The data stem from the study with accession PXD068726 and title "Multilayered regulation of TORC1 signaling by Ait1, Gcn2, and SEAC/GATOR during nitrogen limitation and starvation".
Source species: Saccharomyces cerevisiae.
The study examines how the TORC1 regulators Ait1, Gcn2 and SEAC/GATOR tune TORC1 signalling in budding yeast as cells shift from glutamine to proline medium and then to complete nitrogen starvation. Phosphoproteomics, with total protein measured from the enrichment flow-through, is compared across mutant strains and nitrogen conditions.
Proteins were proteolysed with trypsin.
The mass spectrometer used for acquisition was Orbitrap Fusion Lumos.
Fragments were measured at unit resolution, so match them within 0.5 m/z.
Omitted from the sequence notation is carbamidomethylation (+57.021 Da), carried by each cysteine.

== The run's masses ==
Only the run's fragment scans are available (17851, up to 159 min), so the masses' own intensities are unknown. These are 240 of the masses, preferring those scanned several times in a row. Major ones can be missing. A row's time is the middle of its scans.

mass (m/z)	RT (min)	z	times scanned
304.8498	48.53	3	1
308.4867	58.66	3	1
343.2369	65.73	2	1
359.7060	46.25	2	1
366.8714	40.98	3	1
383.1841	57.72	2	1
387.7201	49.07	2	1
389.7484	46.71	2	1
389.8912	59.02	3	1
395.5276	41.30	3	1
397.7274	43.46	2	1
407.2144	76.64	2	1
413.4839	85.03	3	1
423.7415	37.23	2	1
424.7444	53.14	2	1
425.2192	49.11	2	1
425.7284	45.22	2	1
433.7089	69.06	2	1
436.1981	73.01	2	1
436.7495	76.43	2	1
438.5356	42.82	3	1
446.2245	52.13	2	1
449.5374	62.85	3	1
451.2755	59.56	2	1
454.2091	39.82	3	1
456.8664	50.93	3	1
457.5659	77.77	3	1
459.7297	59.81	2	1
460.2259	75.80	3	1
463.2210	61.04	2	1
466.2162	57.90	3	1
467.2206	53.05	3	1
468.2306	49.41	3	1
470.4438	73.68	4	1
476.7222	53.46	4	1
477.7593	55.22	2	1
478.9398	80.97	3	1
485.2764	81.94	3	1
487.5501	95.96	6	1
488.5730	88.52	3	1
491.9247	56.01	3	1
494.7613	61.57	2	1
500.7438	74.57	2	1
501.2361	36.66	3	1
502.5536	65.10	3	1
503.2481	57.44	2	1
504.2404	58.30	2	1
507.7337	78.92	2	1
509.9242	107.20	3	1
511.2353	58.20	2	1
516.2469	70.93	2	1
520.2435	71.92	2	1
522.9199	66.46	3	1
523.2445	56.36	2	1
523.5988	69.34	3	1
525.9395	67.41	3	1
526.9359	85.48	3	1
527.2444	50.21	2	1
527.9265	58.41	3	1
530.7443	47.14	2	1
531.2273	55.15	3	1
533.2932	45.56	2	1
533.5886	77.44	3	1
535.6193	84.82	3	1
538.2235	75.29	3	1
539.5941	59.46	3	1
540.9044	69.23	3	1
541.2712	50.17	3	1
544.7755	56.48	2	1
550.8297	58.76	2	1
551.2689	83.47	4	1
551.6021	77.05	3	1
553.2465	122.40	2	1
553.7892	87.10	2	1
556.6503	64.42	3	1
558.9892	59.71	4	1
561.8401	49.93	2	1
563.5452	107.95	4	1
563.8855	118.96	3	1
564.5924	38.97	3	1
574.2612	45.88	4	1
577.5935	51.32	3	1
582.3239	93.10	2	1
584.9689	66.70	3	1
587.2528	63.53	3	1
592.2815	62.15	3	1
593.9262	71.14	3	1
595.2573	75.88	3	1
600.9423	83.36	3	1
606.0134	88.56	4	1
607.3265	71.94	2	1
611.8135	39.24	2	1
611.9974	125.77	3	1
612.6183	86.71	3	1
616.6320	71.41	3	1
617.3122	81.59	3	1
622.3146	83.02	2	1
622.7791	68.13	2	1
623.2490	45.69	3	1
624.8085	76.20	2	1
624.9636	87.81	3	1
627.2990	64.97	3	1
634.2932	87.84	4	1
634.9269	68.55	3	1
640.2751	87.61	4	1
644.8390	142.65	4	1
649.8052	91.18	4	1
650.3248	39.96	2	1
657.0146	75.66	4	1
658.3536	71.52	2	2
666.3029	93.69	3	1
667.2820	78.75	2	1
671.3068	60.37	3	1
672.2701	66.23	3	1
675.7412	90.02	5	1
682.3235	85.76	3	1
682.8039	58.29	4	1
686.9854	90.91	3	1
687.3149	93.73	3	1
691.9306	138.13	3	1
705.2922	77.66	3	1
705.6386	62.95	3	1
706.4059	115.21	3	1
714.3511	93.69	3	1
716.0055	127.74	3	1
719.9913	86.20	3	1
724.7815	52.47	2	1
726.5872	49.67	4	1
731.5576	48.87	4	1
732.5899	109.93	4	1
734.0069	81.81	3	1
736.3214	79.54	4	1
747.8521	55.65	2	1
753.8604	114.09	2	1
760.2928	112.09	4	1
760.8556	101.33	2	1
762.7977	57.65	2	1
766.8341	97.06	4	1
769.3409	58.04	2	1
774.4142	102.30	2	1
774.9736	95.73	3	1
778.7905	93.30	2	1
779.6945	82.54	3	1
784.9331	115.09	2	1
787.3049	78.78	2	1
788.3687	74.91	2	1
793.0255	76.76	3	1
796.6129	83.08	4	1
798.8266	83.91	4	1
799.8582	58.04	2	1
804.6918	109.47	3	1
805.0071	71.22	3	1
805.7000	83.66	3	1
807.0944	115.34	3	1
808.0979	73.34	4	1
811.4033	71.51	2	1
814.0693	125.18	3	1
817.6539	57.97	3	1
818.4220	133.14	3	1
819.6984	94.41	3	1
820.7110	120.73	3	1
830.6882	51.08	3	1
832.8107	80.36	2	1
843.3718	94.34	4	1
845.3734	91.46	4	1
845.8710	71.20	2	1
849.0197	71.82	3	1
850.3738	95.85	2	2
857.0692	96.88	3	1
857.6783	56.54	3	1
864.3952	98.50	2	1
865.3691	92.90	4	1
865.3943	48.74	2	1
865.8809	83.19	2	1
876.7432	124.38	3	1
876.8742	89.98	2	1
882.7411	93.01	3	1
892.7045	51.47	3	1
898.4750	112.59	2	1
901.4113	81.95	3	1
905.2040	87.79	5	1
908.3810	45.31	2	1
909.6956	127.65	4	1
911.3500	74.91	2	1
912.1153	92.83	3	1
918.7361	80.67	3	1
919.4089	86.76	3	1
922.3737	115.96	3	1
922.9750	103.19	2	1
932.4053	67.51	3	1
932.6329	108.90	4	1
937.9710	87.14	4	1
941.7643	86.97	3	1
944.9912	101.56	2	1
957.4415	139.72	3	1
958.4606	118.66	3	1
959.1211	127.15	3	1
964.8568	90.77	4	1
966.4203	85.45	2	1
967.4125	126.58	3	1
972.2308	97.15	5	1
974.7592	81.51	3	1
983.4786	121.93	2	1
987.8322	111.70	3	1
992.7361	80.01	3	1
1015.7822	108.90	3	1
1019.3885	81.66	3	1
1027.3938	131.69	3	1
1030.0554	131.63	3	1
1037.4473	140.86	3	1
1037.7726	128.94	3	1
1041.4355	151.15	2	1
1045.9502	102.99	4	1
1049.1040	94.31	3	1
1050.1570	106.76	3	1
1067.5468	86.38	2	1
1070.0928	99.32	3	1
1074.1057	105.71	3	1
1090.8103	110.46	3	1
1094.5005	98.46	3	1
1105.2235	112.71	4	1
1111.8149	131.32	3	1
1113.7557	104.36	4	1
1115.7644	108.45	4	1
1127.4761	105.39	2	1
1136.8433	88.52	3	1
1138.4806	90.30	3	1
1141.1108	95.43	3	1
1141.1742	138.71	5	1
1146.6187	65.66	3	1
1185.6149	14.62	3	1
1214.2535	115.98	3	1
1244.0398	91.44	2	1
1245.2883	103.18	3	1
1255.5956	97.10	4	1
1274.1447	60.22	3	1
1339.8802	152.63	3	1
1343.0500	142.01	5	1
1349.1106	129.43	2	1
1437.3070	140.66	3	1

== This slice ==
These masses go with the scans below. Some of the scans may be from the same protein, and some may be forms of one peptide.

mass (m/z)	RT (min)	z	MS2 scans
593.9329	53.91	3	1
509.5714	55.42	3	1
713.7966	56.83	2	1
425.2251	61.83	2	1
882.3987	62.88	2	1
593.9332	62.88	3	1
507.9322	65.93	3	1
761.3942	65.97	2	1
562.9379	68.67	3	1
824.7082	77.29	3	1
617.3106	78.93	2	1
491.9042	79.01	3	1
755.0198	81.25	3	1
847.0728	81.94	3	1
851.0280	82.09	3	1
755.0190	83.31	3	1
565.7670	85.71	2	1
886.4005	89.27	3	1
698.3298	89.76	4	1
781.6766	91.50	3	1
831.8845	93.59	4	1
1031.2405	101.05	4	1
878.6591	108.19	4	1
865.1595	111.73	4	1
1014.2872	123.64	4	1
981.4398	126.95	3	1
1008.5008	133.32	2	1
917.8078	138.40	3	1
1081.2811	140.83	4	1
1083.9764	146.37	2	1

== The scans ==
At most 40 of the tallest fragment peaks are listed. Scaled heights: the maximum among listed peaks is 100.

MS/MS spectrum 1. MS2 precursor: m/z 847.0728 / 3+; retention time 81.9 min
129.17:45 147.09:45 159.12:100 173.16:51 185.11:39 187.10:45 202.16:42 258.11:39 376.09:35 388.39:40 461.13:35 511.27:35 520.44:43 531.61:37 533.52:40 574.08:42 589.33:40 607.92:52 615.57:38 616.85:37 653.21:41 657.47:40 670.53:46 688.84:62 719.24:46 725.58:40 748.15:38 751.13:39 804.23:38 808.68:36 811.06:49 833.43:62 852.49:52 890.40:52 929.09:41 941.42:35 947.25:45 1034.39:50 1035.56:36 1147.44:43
Candidate sequences: {"RSTSNLSS(ph)PSPVVLSNNEQESAR": "40%", "RSTSNLSSPS(ph)PVVLSNNEQESAR": "20%", "RSTSNLS(ph)SPSPVVLSNNEQESAR": "15%", "RSTS(ph)NLSSPSPVVLSNNEQESAR": "10%"}
The site of the modification is ambiguous.
Source protein: Protein SGM1 (SGM1, P47166), if the peptide is right
Ion assignments (top candidate): b3(2+) 173.16, y6 719.24, y7 833.43, y17(2+) 941.42, y8 947.25, y9 1034.39, y9 iso1 1035.56, y10 1147.44

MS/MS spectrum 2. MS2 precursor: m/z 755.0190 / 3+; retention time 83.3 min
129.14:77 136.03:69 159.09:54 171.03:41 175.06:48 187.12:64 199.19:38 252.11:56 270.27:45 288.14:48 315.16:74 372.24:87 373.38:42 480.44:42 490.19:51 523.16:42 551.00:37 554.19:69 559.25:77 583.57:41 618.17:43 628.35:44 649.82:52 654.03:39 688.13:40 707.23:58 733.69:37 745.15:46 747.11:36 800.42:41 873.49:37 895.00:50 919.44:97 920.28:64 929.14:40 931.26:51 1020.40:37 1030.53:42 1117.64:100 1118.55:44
Candidate sequences: {"DAQGEESTINTPTGDESGEVVK": "90%"}
Source protein: Nucleolar protein 13 (NOP13, P53883)
Ion assignments: y1-H2O 129.14, a2 159.09, b2 187.12, b3 315.16, b4 372.24, y11(2+) 559.25, y6 618.17, y9 919.44, y9 iso1 920.28, b9 931.26, y10 1020.40, y11 1117.64, y11 iso1 1118.55

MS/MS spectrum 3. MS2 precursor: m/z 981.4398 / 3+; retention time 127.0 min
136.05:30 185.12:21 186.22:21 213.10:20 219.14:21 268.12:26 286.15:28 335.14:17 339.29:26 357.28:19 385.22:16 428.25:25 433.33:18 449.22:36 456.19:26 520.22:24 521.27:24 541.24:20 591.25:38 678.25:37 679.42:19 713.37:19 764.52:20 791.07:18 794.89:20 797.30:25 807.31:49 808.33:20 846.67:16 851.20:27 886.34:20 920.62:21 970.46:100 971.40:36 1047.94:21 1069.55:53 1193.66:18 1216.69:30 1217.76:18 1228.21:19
Candidate sequences: {"LATAVGENEIS(ph)DSEETFVYESAANSTK": "45%", "LATAVGENEISDS(ph)EETFVYESAANSTK": "45%", "LATAVGENEISDSEET(ph)FVYESAANSTK": "10%"}
The site of the modification is ambiguous.
Source protein: Vacuolar segregation protein 7 (VAC7, P53950)
Ion assignments (top candidate): Y immonium 136.05, b2 185.12, b3-H2O 268.12, b3 286.15, y3 335.14, b4 357.28, a5 428.25, y4 449.22, b5 456.19, y5 520.22, y6 591.25, y7 678.25, y7 iso1 679.42, b15-H3PO4(2+) 764.52, y8 807.31, y8 iso1 808.33, y9 970.46, y9 iso1 971.40, y10 1069.55, y11 1216.69, y11 iso1 1217.76

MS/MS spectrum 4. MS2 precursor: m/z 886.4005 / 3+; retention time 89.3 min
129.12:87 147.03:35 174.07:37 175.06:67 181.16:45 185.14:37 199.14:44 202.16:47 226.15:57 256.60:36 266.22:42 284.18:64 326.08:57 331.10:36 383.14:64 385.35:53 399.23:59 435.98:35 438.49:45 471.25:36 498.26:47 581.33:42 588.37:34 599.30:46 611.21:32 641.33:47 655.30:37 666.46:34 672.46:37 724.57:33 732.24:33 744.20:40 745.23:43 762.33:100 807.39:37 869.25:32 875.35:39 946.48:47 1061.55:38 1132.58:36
Candidate sequences: {"NSEDTS(ph)IQKDEPTADAIYTDVHK": "40%", "NSEDTSIQKDEPT(ph)ADAIYTDVHK": "35%", "NSEDT(ph)SIQKDEPTADAIYTDVHK": "20%"}
The site of the modification is ambiguous.
Source protein: Pre-rRNA-processing protein FHL1 (FHL1, P39521)
Ion assignments (top candidate): y1-H2O 129.12, y1 147.03, a2 174.07, b2 202.16, y2 284.18, b3 331.10, y3 383.14, y4 498.26, y5 599.30, y16(3+) 611.21, y6 762.33, b15-H3PO4(2+) 807.39, y7 875.35, y8 946.48, y9 1061.55, y10 1132.58

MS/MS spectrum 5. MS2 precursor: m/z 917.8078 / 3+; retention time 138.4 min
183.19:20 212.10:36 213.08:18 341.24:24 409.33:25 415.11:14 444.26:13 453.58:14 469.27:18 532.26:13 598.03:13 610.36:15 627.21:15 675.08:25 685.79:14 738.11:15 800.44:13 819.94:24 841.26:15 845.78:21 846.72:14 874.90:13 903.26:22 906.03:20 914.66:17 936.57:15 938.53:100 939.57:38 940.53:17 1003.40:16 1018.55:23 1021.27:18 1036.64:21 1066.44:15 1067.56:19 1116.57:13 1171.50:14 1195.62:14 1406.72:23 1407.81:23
Candidate sequences: {"KLS(ph)EPIDASLPLPNEQPTIFAYAR at M+1": "75%", "KLSEPIDAS(ph)LPLPNEQPTIFAYAR at M+1": "15%"}
The site of the modification is ambiguous.
Source protein: Pre-rRNA-processing protein FHL1 (FHL1, P39521)
Ion assignments (top candidate): y3 or b3 409.33, y5-NH3 610.36, y5 627.21, y7 841.26, y8 938.53, y8 iso1 939.57, b9-H2O 1003.40, b9 1021.27, b10-H3PO4 1036.64, y9 1066.44, b10-H2O 1116.57, b21(2+) or y21(2+) 1171.50, y10 1195.62, y12 1406.72, y12 iso1 1407.81

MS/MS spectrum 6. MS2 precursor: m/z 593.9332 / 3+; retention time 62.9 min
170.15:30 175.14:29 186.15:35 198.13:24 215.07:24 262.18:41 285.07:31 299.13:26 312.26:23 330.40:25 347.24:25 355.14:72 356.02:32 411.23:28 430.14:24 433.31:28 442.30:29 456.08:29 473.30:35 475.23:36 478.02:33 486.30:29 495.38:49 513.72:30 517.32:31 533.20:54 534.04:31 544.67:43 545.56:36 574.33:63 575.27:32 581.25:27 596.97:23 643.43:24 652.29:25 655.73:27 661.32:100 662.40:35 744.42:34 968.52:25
Candidate sequences: {"RSS(ph)STGTGSAM(ox)SGGLATR": "20%", "RS(ph)SSTGTGSAM(ox)SGGLATR": "20%", "RSSSTGTGS(ph)AM(ox)SGGLATR": "15%", "RSSS(ph)TGTGSAM(ox)SGGLATR": "15%"}
The site of the modification is ambiguous.
Source protein: Protein BIM1 (BIM1, P40013), if the peptide is right
Ion assignments (top candidate): y1 175.14, b7-H3PO4(2+) 330.40, y3 347.24, b3 411.23, y4-H2O or b9-H2O(2+) 442.30, y5 517.32, y6 574.33, b5-H2O 581.25, y7-H2O 643.43, y7 661.32, y7 iso1 662.40

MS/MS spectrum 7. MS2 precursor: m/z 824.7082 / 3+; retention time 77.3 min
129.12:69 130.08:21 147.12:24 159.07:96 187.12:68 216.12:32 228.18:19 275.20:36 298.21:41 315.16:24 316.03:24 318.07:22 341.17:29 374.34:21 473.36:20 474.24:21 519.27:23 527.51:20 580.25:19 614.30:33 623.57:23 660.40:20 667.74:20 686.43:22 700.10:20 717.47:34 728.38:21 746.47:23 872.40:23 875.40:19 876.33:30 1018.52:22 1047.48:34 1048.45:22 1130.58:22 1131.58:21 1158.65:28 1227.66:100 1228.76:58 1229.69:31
Candidate sequences: {"DAQGEESTINT(ph)PTGDESGEVVKK at M+1": "55%", "DAQGEESTINTPT(ph)GDESGEVVKK at M+1": "15%", "DAQGEES(ph)TINTPTGDESGEVVKK at M+1": "10%", "DAQGEEST(ph)INTPTGDESGEVVKK at M+1": "10%"}
The site of the modification is ambiguous.
Source protein: Nucleolar protein 13 (NOP13, P53883)
Ion assignments (top candidate): y1-H2O 129.12, y1 147.12, a2 159.07, b2 187.12, y2 275.20, b3-NH3 298.21, b3 315.16, y3 374.34, y4 473.36, y12(2+) 623.57, b7 717.47, y7-H2O 728.38, y7 746.47, y17-H3PO4(2+) 872.40, y8 875.40, y10 1047.48, y10 iso1 1048.45, y11-H2O 1130.58

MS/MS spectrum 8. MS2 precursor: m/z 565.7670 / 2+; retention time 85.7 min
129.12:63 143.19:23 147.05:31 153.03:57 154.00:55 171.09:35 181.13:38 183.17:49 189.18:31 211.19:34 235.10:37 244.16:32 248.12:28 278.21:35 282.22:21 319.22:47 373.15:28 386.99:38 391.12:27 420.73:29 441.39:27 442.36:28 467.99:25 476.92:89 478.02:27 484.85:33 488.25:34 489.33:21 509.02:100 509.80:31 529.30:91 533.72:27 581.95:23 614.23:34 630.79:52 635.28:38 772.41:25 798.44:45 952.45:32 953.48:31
Candidate sequences: {"SM(ox)S(ph)SLPIATK": "75%", "SM(ox)SS(ph)LPIATK": "25%"}
The site of the modification is ambiguous.
Source protein: Protein ZRG17 (ZRG17, P53735)
Ion assignments (top candidate): y1-H2O 129.12, y1 147.05, b2 235.10, y2 248.12, y3 319.22, b4-H3PO4 391.12, y5 529.30, y8-H3PO4 798.44

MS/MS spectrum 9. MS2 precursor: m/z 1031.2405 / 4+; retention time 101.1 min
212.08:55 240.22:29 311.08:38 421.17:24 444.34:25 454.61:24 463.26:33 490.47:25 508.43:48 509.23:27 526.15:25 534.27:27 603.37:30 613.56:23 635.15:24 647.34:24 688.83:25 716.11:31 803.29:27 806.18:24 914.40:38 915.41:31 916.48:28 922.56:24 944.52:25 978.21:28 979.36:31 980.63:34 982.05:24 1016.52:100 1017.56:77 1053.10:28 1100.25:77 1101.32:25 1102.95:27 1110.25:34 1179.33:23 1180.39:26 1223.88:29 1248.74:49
Candidate sequences: {"VSPHLLSSTS(ph)SN(deam)GNTISCPNVATNSQELEPNNDISTKK": "35%", "VSPHLLSSTS(ph)SNGNTISCPN(deam)VATNSQELEPNNDISTKK": "10%", "VSPHLLSSTS(ph)SNGNTISCPNVATNSQELEPNN(deam)DISTKK": "10%", "VSPHLLSSTS(ph)SNGN(deam)TISCPNVATNSQELEPNNDISTKK": "5%"}
Source protein: Vacuolar segregation protein 7 (VAC7, P53950), if the peptide is right
Ion assignments (top candidate): b4 421.17, y4 463.26, b5 534.27, b6 647.34, b8-H2O 803.29, b9 922.56, y26(3+) 944.52, y9 1016.52, y9 iso1 1017.56, y20(2+) 1100.25, y21(2+) 1180.39, y22(2+) 1223.88

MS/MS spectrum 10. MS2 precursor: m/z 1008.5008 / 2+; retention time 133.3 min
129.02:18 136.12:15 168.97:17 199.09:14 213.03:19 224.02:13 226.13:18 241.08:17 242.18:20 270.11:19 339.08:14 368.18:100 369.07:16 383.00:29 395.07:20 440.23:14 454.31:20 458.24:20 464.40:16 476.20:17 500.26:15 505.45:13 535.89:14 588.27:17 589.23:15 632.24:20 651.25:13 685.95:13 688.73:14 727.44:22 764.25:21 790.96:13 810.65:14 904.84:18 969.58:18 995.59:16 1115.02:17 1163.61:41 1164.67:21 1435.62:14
Candidate sequences: {"S(ph)SLLVASNPAFASDVELSK at M+1": "45%", "SS(ph)LLVASNPAFASDVELSK at M+1": "45%"}
The site of the modification is ambiguous.
Source protein: Vacuolar segregation protein 7 (VAC7, P53950)
Ion assignments (top candidate): y1-H2O 129.02, b3-H3PO4 270.11, b3 368.18, b3 iso1 369.07, y4-H2O 458.24, y4 476.20, b6 651.25, y9 995.59, y11 1163.61, y11 iso1 1164.67, y14 1435.62

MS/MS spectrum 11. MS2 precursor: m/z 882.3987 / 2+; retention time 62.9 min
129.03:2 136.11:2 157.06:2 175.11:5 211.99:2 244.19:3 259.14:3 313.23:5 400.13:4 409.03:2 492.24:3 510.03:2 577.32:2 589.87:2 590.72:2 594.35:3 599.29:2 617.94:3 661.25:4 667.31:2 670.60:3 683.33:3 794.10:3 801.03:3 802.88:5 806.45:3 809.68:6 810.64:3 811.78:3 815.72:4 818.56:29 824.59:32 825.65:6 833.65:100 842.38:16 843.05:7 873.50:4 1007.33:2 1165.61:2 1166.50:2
Candidate sequences: {"RSS(ph)STGTGSAMSGGLATR": "60%", "RSSS(ph)TGTGSAMSGGLATR": "10%", "RS(ph)SSTGTGSAMSGGLATR": "10%"}
The site of the modification is ambiguous.
Source protein: Protein BIM1 (BIM1, P40013)
Ion assignments (top candidate): a1 129.03, y1-H2O 157.06, y1 175.11, b2 244.19, y2-NH3 259.14, b3-H3PO4 313.23, b4-H3PO4 400.13, b5 599.29, y7 661.25, parent-H3PO4(2+) 833.65, y13 1165.61

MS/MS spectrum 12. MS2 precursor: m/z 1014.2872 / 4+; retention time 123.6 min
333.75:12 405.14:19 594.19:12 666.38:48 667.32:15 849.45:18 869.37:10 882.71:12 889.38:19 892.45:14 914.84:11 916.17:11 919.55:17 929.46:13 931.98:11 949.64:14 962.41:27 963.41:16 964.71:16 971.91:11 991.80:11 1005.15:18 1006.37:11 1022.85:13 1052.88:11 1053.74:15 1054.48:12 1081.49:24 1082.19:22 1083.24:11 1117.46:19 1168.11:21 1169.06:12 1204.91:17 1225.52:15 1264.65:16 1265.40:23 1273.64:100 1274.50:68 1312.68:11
Candidate sequences: {"RNS(ph)VNIGALCEDVPNTAGPHIARPVTINNLIPPSLPR at M+1": "60%", "RNSVNIGALCEDVPNT(ph)AGPHIARPVTINNLIPPSLPR at M+1": "15%"}
The site of the modification is ambiguous.
Source protein: AP-1-like transcription factor YAP4 (CIN5, P40917), if the peptide is right
Ion assignments (top candidate): b6-H3PO4(2+) or y6(2+) 333.75, y6 666.38, y6 iso1 667.32, y24(3+) 849.45, y8 or b8 892.45, y19(2+) 1052.88, y20(2+) 1081.49, y21(2+) 1117.46, y22(2+) 1168.11, y24(2+) 1273.64

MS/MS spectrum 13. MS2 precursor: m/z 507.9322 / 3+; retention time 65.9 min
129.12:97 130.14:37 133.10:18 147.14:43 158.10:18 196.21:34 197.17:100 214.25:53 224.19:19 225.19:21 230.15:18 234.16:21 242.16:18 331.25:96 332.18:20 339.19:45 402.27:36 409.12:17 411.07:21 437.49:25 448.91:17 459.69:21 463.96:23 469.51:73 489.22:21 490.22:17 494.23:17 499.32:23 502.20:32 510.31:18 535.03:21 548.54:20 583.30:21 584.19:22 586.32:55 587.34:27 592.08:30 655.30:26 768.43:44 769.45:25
Candidate sequences: {"QLNATKIS(ph)PSAPSK": "99%"}
Source protein: Nucleoporin NUP60 (NUP60, P39705)
Ion assignments: y1-H2O 129.12, y1 147.14, a2 214.25, b2-H2O 224.19, b2-NH3 225.19, y2 234.16, b2 242.16, y3 331.25, b3-NH3 339.19, y4 402.27, y9-H3PO4(2+) 448.91, y5 489.22, y10-H3PO4(2+) 499.32, parent-H2O(3+) 502.20, b5-H2O 510.31, y11-H3PO4(2+) 535.03, y10(2+) 548.54, y11(2+) 584.19, y6 586.32, y6 iso1 587.34, y12-H3PO4(2+) 592.08

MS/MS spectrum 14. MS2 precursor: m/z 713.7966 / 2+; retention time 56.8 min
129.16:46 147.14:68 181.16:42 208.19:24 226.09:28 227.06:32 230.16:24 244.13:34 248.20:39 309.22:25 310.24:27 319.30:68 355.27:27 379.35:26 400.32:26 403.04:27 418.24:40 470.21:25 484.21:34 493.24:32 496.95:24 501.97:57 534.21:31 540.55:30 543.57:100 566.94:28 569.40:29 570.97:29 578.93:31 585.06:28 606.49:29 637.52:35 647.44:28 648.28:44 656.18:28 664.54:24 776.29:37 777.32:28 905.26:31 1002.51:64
Candidate sequences: {"ENT(ph)PEQDDVATK": "99%"}
Source protein: DNA topoisomerase 2 (TOP2, P06786)
Ion assignments: y1-H2O 129.16, y1 147.14, b2-H2O 226.09, b2-NH3 227.06, y2-H2O 230.16, b2 244.13, y2 248.20, y3 319.30, y4-H2O 400.32, y4 418.24, y9(2+) 501.97, y10-H3PO4(2+) 543.57, y6 648.28, y7 776.29, y8 905.26, y9 1002.51

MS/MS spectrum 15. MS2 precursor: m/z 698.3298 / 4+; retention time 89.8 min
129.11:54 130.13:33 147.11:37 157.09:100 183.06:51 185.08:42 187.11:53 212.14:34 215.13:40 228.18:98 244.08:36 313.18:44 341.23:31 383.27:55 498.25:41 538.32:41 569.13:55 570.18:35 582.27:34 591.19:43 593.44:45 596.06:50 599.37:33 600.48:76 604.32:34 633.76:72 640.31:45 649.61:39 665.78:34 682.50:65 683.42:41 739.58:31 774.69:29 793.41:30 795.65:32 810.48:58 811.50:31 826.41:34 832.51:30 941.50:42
Candidate sequences: {"VGAITIDRCPT(ph)NDGNGQMQLADHVK": "65%", "VGAIT(ph)IDRCPTNDGNGQMQLADHVK": "30%"}
The site of the modification is ambiguous.
Source protein: Calcipressin-like protein (RCN1, P36054)
Ion assignments (top candidate): a2 or y1-H2O 129.11, y1 147.11, b2 157.09, b3 228.18, b4 341.23, y3 383.27, y4 498.25, y12(2+) 649.61, y6 682.50, y7-NH3 793.41, y7 810.48, y7 iso1 811.50, b8 826.41, y8 941.50

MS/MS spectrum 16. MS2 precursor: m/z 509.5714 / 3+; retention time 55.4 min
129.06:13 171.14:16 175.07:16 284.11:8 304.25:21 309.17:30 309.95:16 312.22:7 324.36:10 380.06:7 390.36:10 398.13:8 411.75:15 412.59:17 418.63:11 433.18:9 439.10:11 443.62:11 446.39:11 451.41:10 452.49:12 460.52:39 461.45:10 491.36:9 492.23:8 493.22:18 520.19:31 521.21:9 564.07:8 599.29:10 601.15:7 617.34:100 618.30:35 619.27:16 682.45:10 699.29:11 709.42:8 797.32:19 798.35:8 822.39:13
Candidate sequences: {"KNS(ph)ATTNLPSEER": "85%", "KNSAT(ph)TNLPSEER": "10%", "KNSATT(ph)NLPSEER": "5%"}
The site of the modification is ambiguous.
Source protein: AP-1-like transcription factor YAP4 (CIN5, P40917)
Ion assignments (top candidate): y1 175.07, y2 304.25, y5(2+) 309.17, b3-H3PO4 312.22, b7-H2O(2+) 390.36, y3 433.18, y4 520.19, y4 iso1 521.21, b5-H2O 564.07, y5-H2O 599.29, y5 617.34, y5 iso1 618.30, b7-H3PO4 699.29, b7 797.32, b7 iso1 798.35

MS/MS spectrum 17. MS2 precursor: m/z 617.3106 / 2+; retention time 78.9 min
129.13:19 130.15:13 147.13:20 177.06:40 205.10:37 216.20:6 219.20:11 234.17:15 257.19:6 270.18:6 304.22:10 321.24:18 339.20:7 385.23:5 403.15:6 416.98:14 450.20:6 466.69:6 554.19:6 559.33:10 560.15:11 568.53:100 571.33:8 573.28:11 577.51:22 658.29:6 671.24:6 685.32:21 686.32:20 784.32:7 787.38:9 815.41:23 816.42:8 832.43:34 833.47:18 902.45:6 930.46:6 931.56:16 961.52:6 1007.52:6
Candidate sequences: {"GFVFNS(ph)VQKK": "99%"}
Source protein: Nucleoporin NUP60 (NUP60, P39705)
Ion assignments: y1-H2O 129.13, y1 147.13, a2 177.06, b2 205.10, y2-H2O 257.19, b3 304.22, y3-H2O 385.23, y3 403.15, y7-H3PO4(2+) 416.98, parent-H3PO4(2+) 568.53, y5-H3PO4 571.33, y6-H3PO4 685.32, y7-H3PO4 832.43, y7-H3PO4 iso1 833.47, y7 930.46, y8-H3PO4 931.56

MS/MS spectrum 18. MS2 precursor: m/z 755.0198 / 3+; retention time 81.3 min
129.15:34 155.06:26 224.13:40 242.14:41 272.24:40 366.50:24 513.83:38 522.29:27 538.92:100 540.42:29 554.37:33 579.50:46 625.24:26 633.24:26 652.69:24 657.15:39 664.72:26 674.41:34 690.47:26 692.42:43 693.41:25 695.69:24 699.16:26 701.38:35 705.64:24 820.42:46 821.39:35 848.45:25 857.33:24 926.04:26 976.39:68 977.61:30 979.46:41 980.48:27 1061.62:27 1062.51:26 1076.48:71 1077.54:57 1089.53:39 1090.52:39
Candidate sequences: {"RYTASLQS(ph)SLPGSSDENGSVK": "60%", "RYTASLQSS(ph)LPGSSDENGSVK": "30%"}
The site of the modification is ambiguous.
Source protein: Homeostatic regulator of DAG (CRM2, Q12275)
Ion assignments (top candidate): a1 or y1-H2O 129.15, y11(2+) 538.92, y6 633.24, b6-H2O 674.41, b6 692.42, b6 iso1 693.41, b7 820.42, y10 979.46, y10 iso1 980.48, y11 1076.48, y11 iso1 1077.54

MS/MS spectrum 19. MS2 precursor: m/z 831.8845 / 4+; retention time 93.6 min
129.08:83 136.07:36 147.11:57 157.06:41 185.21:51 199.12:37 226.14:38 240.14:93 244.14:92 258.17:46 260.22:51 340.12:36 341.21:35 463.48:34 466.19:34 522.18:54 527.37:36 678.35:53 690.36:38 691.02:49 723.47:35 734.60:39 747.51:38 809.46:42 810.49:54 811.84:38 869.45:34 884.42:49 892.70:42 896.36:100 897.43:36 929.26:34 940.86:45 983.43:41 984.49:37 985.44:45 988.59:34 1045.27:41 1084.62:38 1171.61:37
Candidate sequences: {"EKT(ph)PSVSETKTEEEENAPSSTSSSSIFDIK": "55%", "EKTPS(ph)VSETKTEEEENAPSSTSSSSIFDIK": "20%", "EKTPSVS(ph)ETKTEEEENAPSSTSSSSIFDIK": "15%", "EKTPSVSET(ph)KTEEEENAPSSTSSSSIFDIK": "5%"}
The site of the modification is ambiguous.
Source protein: DNA topoisomerase 2 (TOP2, P06786)
Ion assignments (top candidate): y1-H2O 129.08, y1 147.11, b2 258.17, y2 260.22, y4 522.18, y7 809.46, b22(3+) 810.49, b15(2+) 892.70, y8 896.36, y8 iso1 897.43, y9 983.43, b17(2+) 985.44, y10 1084.62, y11 1171.61

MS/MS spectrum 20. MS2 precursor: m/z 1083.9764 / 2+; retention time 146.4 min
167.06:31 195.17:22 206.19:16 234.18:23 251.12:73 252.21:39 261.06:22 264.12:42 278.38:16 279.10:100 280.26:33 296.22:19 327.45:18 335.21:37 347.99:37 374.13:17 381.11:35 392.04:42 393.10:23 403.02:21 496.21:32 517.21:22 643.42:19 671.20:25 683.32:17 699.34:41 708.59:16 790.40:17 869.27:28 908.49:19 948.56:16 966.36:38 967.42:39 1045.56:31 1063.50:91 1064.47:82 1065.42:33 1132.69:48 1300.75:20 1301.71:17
Candidate sequences: {"MFLIS(ph)PPAS(ph)PPPEFDFSK": "99%"}
Source protein: Calcipressin-like protein (RCN1, P36054)
Ion assignments: y2 234.18, a2 251.12, b2-H2O 261.06, b2 279.10, b3-H2O 374.13, y3 381.11, b3 392.04, y4 496.21, y5 643.42, b6-H3PO4 671.20, y13-H3PO4(2+) 699.34, y7 869.27, y8 966.36, y9 1063.50

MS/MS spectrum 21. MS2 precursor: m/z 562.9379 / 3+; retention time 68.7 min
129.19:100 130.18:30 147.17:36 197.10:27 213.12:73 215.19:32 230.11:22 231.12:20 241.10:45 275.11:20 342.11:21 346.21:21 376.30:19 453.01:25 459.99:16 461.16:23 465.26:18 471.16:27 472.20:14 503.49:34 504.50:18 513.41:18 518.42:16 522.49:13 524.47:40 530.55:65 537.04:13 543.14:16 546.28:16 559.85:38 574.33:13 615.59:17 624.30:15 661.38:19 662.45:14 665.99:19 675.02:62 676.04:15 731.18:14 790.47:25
Candidate sequences: {"(ac)-S(ph)ETELSKEDAVTKK": "90%", "(ac)-SET(ph)ELSKEDAVTKK": "5%", "(ac)-SETELS(ph)KEDAVTKK": "5%"}
The site of the modification is ambiguous.
Source protein: Nucleolar protein 13 (NOP13, P53883)
Ion assignments (top candidate): y1-H2O 129.19, y1 147.17, b2-H3PO4 241.10, y2 275.11, b3-H3PO4 342.11, y3 376.30, y8(2+) 459.99, b4-H3PO4 471.16, y9(2+) 503.49, b9-H3PO4(2+) 522.49, parent-H3PO4(3+) 530.55, y5 546.28, y10(2+) 559.85, y11(2+) 624.30, y6 661.38, y12-H2O(2+) 665.99, y12(2+) 675.02, y7 790.47

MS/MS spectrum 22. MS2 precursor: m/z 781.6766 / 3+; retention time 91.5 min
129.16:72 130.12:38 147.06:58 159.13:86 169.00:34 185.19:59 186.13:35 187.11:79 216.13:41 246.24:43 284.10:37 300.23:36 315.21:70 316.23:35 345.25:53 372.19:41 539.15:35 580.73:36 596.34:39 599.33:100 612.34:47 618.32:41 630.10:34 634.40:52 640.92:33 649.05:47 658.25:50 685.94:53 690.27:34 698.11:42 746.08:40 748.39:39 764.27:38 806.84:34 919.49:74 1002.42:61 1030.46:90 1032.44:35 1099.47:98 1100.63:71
Compared with scan 2, the neutral mass is about 79.97 Da heavier. The peaks in common include that scan's b2, b3, b4, y6 and y9. Shifted by that mass, divided by the ion's charge: scan 2's y11(2+) to 599.33.
Candidate sequences: {"DAQGEESTINTPT(ph)GDESGEVVK": "55%", "DAQGEESTINT(ph)PTGDESGEVVK": "20%", "DAQGEESTINTPTGDES(ph)GEVVK": "15%"}
The site of the modification is ambiguous.
Source protein: Nucleolar protein 13 (NOP13, P53883)
Ion assignments (top candidate): y1-H2O 129.16, y1 147.06, a2 159.13, b2 187.11, y2 246.24, b3 315.21, y3 345.25, b4 372.19, y11(2+) 599.33, y6 618.32, y9 919.49

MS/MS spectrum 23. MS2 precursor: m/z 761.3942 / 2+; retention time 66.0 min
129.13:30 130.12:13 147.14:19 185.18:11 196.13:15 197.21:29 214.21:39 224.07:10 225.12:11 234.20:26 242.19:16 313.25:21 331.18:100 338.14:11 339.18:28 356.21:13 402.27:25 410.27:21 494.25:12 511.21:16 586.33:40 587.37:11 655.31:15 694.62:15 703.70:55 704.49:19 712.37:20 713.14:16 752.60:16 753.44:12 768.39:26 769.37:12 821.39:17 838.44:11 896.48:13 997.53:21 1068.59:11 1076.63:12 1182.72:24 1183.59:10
The same neutral mass as scan 13, in a different charge state and at about the same time. Recurring here: that scan's b2, y1, y2, y3, y4 and y6.
Candidate sequences: {"QLNATKIS(ph)PSAPSK": "98%"}
Source protein: Nucleoporin NUP60 (NUP60, P39705)
Ion assignments: y1-H2O 129.13, y1 147.14, a2 214.21, b2-H2O 224.07, b2-NH3 225.12, y2 234.20, b2 242.19, y3-H2O 313.25, y3 331.18, b3-H2O 338.14, b3-NH3 339.18, b3 356.21, y4 402.27, b4-NH3 410.27, b5-NH3 511.21, y6 586.33, y6 iso1 587.37, y7-H3PO4 655.31, parent-H3PO4(2+) 712.37, parent-H2O(2+) 752.60, y8-H3PO4 768.39, y8-H3PO4 iso1 769.37, b8-H3PO4 838.44, y9-H3PO4 896.48, y10-H3PO4 997.53, y11-H3PO4 1068.59, y12-H3PO4 1182.72, y12-H3PO4 iso1 1183.59

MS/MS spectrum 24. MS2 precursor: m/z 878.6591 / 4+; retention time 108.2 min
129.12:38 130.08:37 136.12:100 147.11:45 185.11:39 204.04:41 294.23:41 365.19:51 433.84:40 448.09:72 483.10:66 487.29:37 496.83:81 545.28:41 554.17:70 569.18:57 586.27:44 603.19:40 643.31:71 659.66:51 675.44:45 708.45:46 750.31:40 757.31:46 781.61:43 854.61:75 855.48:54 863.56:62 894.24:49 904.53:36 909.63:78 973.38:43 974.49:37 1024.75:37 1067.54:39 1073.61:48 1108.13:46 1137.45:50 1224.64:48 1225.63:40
Candidate sequences: {"RYS(ph)GVPDHVNLEDYIEQPHNYPTMQNSVK at M+1": "85%"}
Source protein: Vacuolar segregation protein 7 (VAC7, P53950)
Ion assignments: a1 or y1-H2O 129.12, Y immonium 136.12, y1 147.11, b3 487.29, b8(2+) 496.83, b5-H3PO4 545.28, b5 643.31, b12-H3PO4(2+) 675.44, b7-H3PO4 757.31, b14(2+) 863.56, y8 904.53, y9 1067.54

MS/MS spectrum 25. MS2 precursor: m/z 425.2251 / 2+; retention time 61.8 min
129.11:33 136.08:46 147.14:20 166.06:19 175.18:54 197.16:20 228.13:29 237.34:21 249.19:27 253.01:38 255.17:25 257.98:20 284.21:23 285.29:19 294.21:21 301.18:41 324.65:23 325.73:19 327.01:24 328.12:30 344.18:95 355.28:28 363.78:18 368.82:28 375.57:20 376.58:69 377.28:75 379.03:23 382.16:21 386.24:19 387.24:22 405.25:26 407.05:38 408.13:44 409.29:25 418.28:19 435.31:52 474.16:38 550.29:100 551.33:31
Candidate sequences: {"EFVPTEK": "70%"}
Source protein: Transcription elongation factor S-II (DST1, P07273), if the peptide is right
Ion assignments: y1-H2O 129.11, y1 147.14, a2 249.19, y3 377.28, y4 474.16

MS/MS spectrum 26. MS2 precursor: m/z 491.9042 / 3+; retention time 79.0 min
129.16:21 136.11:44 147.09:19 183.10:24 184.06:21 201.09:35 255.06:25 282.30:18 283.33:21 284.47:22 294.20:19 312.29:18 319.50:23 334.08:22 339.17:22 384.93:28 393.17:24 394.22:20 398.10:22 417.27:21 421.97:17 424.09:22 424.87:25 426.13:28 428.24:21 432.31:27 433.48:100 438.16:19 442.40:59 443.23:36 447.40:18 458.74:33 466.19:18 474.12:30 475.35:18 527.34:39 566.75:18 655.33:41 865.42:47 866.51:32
Candidate sequences: {"NS(ph)VDIPLQTHNR": "99%"}
Source protein: Uncharacterized protein YPL077C (YPL077C, Q02831)
Ion assignments: y6(2+) 384.93, b4-H3PO4 398.10, y3 426.13, y7(2+) 433.48, b8(2+) 474.12, y4 527.34, y5 655.33, y7 865.42, y7 iso1 866.51

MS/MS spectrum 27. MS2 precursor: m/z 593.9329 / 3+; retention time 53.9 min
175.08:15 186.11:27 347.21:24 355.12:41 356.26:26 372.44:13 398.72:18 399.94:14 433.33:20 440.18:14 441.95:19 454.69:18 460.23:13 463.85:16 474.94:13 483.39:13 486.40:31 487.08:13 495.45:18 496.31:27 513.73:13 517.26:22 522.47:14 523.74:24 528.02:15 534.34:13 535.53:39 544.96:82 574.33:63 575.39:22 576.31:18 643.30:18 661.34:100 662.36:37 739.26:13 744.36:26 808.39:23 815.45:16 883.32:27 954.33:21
Candidate sequences: {"RSSSTGT(ph)GSAM(ox)SGGLATR": "20%", "RSS(ph)STGTGSAM(ox)SGGLATR": "20%", "RSSS(ph)TGTGSAM(ox)SGGLATR": "20%", "RS(ph)SSTGTGSAM(ox)SGGLATR": "15%"}
The site of the modification is ambiguous.
Source protein: Protein BIM1 (BIM1, P40013), if the peptide is right
Ion assignments (top candidate): y1 175.08, y3 347.21, y9(2+) 440.18, y4 460.23, b10(2+) 486.40, y5 517.26, y6 574.33, y6 iso1 575.39, y7-H2O 643.30, y7 661.34, y7 iso1 662.36, b7-H2O 739.26, y8 808.39, b9-H2O 883.32, b10-H2O 954.33

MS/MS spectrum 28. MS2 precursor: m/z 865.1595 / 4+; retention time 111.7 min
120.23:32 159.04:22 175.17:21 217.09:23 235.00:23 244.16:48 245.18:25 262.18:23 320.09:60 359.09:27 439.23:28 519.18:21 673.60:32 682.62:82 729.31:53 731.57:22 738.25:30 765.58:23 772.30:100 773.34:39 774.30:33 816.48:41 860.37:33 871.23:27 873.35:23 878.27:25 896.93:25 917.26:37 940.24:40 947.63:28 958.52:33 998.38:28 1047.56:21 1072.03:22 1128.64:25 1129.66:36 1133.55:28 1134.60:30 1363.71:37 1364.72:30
Candidate sequences: {"RSS(ph)MTLDSPFNFTTSTLQPHQQTPPSSAASR": "45%", "RSSMT(ph)LDSPFNFTTSTLQPHQQTPPSSAASR": "25%", "RS(ph)SMTLDSPFNFTTSTLQPHQQTPPSSAASR": "25%"}
The site of the modification is ambiguous.
Source protein: Protein ZRG17 (ZRG17, P53735)
Ion assignments (top candidate): F immonium 120.23, y1 175.17, b2 244.16, y2 262.18, y13(2+) 682.62, b6-H2O 738.25, y8 772.30, y8 iso1 773.34, b8-H3PO4 860.37, b7 871.23, y9 873.35, b16-H3PO4(2+) 878.27, y17(2+) 896.93, y18(2+) 947.63, b8 958.52, y19(2+) 998.38, b19-H3PO4(2+) 1047.56, y20(2+) 1072.03, y21(2+) 1128.64, y11 1129.66, y13 1363.71, y13 iso1 1364.72

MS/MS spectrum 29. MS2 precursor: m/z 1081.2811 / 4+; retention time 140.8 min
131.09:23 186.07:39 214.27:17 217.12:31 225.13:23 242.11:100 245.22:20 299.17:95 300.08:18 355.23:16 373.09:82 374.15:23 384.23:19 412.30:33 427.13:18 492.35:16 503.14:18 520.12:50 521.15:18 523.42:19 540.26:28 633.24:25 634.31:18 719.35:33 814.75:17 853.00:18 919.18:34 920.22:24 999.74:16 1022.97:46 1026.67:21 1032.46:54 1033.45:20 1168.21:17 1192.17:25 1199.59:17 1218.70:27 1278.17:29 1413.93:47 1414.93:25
Candidate sequences: {"IQIGQIPFQFILPEQERNDDSKS(ph)PENADIAESEINTR": "75%", "IQIGQIPFQFILPEQERNDDS(ph)KSPENADIAESEINTR": "15%"}
The site of the modification is ambiguous.
Source protein: Pre-rRNA-processing protein FHL1 (FHL1, P39521)
Ion assignments (top candidate): b2-NH3 225.13, b2 242.11, b3 355.23, a4 384.23, b4 412.30, y4 503.14, b5 540.26, y6 719.35, y21(3+) or y15-H3PO4(2+) 814.75, b27-H3PO4(3+) 1026.67, y9 1032.46, y9 iso1 1033.45, y11 1218.70, y24(2+) 1413.93

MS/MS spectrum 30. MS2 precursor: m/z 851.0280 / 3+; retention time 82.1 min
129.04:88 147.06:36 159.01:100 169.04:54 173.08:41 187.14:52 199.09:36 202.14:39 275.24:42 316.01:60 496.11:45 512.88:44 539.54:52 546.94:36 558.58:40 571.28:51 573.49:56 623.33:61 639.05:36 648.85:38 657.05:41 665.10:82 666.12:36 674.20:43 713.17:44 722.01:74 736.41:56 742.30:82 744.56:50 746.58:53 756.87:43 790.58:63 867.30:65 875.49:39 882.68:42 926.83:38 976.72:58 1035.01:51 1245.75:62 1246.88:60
Candidate sequences: {"DAQGEES(ph)TINT(ph)PTGDESGEVVKK": "55%", "DAQGEEST(ph)INT(ph)PTGDESGEVVKK": "30%", "DAQGEES(ph)T(ph)INTPTGDESGEVVKK": "5%"}
The site of the modification is ambiguous.
Source protein: Nucleolar protein 13 (NOP13, P53883)
Ion assignments (top candidate): y1 147.06, b2 187.14, y2 275.24, y12(2+) 623.33, y13-H3PO4(2+) 665.10, y7 746.58, y8 875.49, y12 1245.75, y12 iso1 1246.88

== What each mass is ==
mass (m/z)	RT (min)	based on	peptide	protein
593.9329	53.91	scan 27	RSSSTGT(ph)GSAM(ox)SGGLATR (only a guess)	BIM1, if the peptide is right
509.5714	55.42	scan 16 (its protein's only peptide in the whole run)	KNS(ph)ATTNLPSEER (site uncertain)	CIN5 (rests on one peptide)
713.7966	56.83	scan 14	ENT(ph)PEQDDVATK	TOP2
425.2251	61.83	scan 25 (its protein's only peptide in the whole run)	EFVPTEK (uncertain)	DST1, if the peptide is right (rests on one peptide)
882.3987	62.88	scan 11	RSS(ph)STGTGSAMSGGLATR (site uncertain)	BIM1
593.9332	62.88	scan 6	RSS(ph)STGTGSAM(ox)SGGLATR (only a guess)	BIM1, if the peptide is right
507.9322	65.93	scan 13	QLNATKIS(ph)PSAPSK	NUP60
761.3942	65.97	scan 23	QLNATKIS(ph)PSAPSK	NUP60
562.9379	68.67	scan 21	(ac)-S(ph)ETELSKEDAVTKK (site uncertain)	NOP13
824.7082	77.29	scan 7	DAQGEESTINT(ph)PTGDESGEVVKK at M+1 (site uncertain)	NOP13
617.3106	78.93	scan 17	GFVFNS(ph)VQKK	NUP60
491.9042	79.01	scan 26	NS(ph)VDIPLQTHNR	YPL077C
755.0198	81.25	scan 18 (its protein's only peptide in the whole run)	RYTASLQS(ph)SLPGSSDENGSVK (site uncertain)	CRM2 (rests on one peptide)
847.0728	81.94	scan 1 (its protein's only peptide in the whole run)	RSTSNLSS(ph)PSPVVLSNNEQESAR (only a guess)	SGM1, if the peptide is right (rests on one peptide)
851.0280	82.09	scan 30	DAQGEES(ph)TINT(ph)PTGDESGEVVKK (site uncertain)	NOP13
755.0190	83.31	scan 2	DAQGEESTINTPTGDESGEVVK	NOP13
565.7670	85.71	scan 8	SM(ox)S(ph)SLPIATK (site uncertain)	ZRG17
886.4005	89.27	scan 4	NSEDTS(ph)IQKDEPTADAIYTDVHK (site uncertain)	FHL1
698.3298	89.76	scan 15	VGAITIDRCPT(ph)NDGNGQMQLADHVK (site uncertain)	RCN1
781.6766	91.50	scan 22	DAQGEESTINTPT(ph)GDESGEVVK (site uncertain)	NOP13
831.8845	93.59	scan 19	EKT(ph)PSVSETKTEEEENAPSSTSSSSIFDIK (site uncertain)	TOP2
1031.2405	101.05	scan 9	VSPHLLSSTS(ph)SN(deam)GNTISCPNVATNSQELEPNNDISTKK (only a guess)	VAC7, if the peptide is right
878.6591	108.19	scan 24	RYS(ph)GVPDHVNLEDYIEQPHNYPTMQNSVK at M+1	VAC7
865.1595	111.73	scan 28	RSS(ph)MTLDSPFNFTTSTLQPHQQTPPSSAASR (site uncertain)	ZRG17
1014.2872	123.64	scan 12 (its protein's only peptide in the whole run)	RNS(ph)VNIGALCEDVPNTAGPHIARPVTINNLIPPSLPR at M+1 (uncertain)	CIN5, if the peptide is right (rests on one peptide)
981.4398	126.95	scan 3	LATAVGENEIS(ph)DSEETFVYESAANSTK (site uncertain)	VAC7
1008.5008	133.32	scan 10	S(ph)SLLVASNPAFASDVELSK at M+1 (site uncertain)	VAC7
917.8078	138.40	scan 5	KLS(ph)EPIDASLPLPNEQPTIFAYAR at M+1 (site uncertain)	FHL1
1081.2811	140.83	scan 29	IQIGQIPFQFILPEQERNDDSKS(ph)PENADIAESEINTR (site uncertain)	FHL1
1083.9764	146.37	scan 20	MFLIS(ph)PPAS(ph)PPPEFDFSK	RCN1

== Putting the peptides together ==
- Scans 2, 7, 21, 22 and 30: 3 peptides of Nucleolar protein 13 (NOP13, P53883). These scans cover residues 2-15 and 95-117 of its 403 residues.
- Scans 3, 10 and 24: 3 peptides of Vacuolar segregation protein 7 (VAC7, P53950). These scans cover residues 152-170, 433-459 and 687-715 of its 1165 residues. Scan 9 may belong here too.
- Scans 4, 5 and 29: 3 peptides of Pre-rRNA-processing protein FHL1 (FHL1, P39521). These scans cover residues 179-201, 262-285 and 371-407 of its 936 residues.
- Scans 8 and 28: 2 peptides of Protein ZRG17 (ZRG17, P53735). These scans cover residues 145-175 and 496-505 of its 605 residues.
- Scans 13, 17 and 23: 2 peptides of Nucleoporin NUP60 (NUP60, P39705). These scans cover residues 345-358 and 468-477 of its 539 residues.
- Scans 14 and 19: 2 peptides of DNA topoisomerase 2 (TOP2, P06786). These scans cover residues 1248-1277 and 1312-1323 of its 1428 residues.
- Scans 15 and 20: 2 peptides of Calcipressin-like protein (RCN1, P36054). These scans cover residues 109-126 and 172-196 of its 211 residues.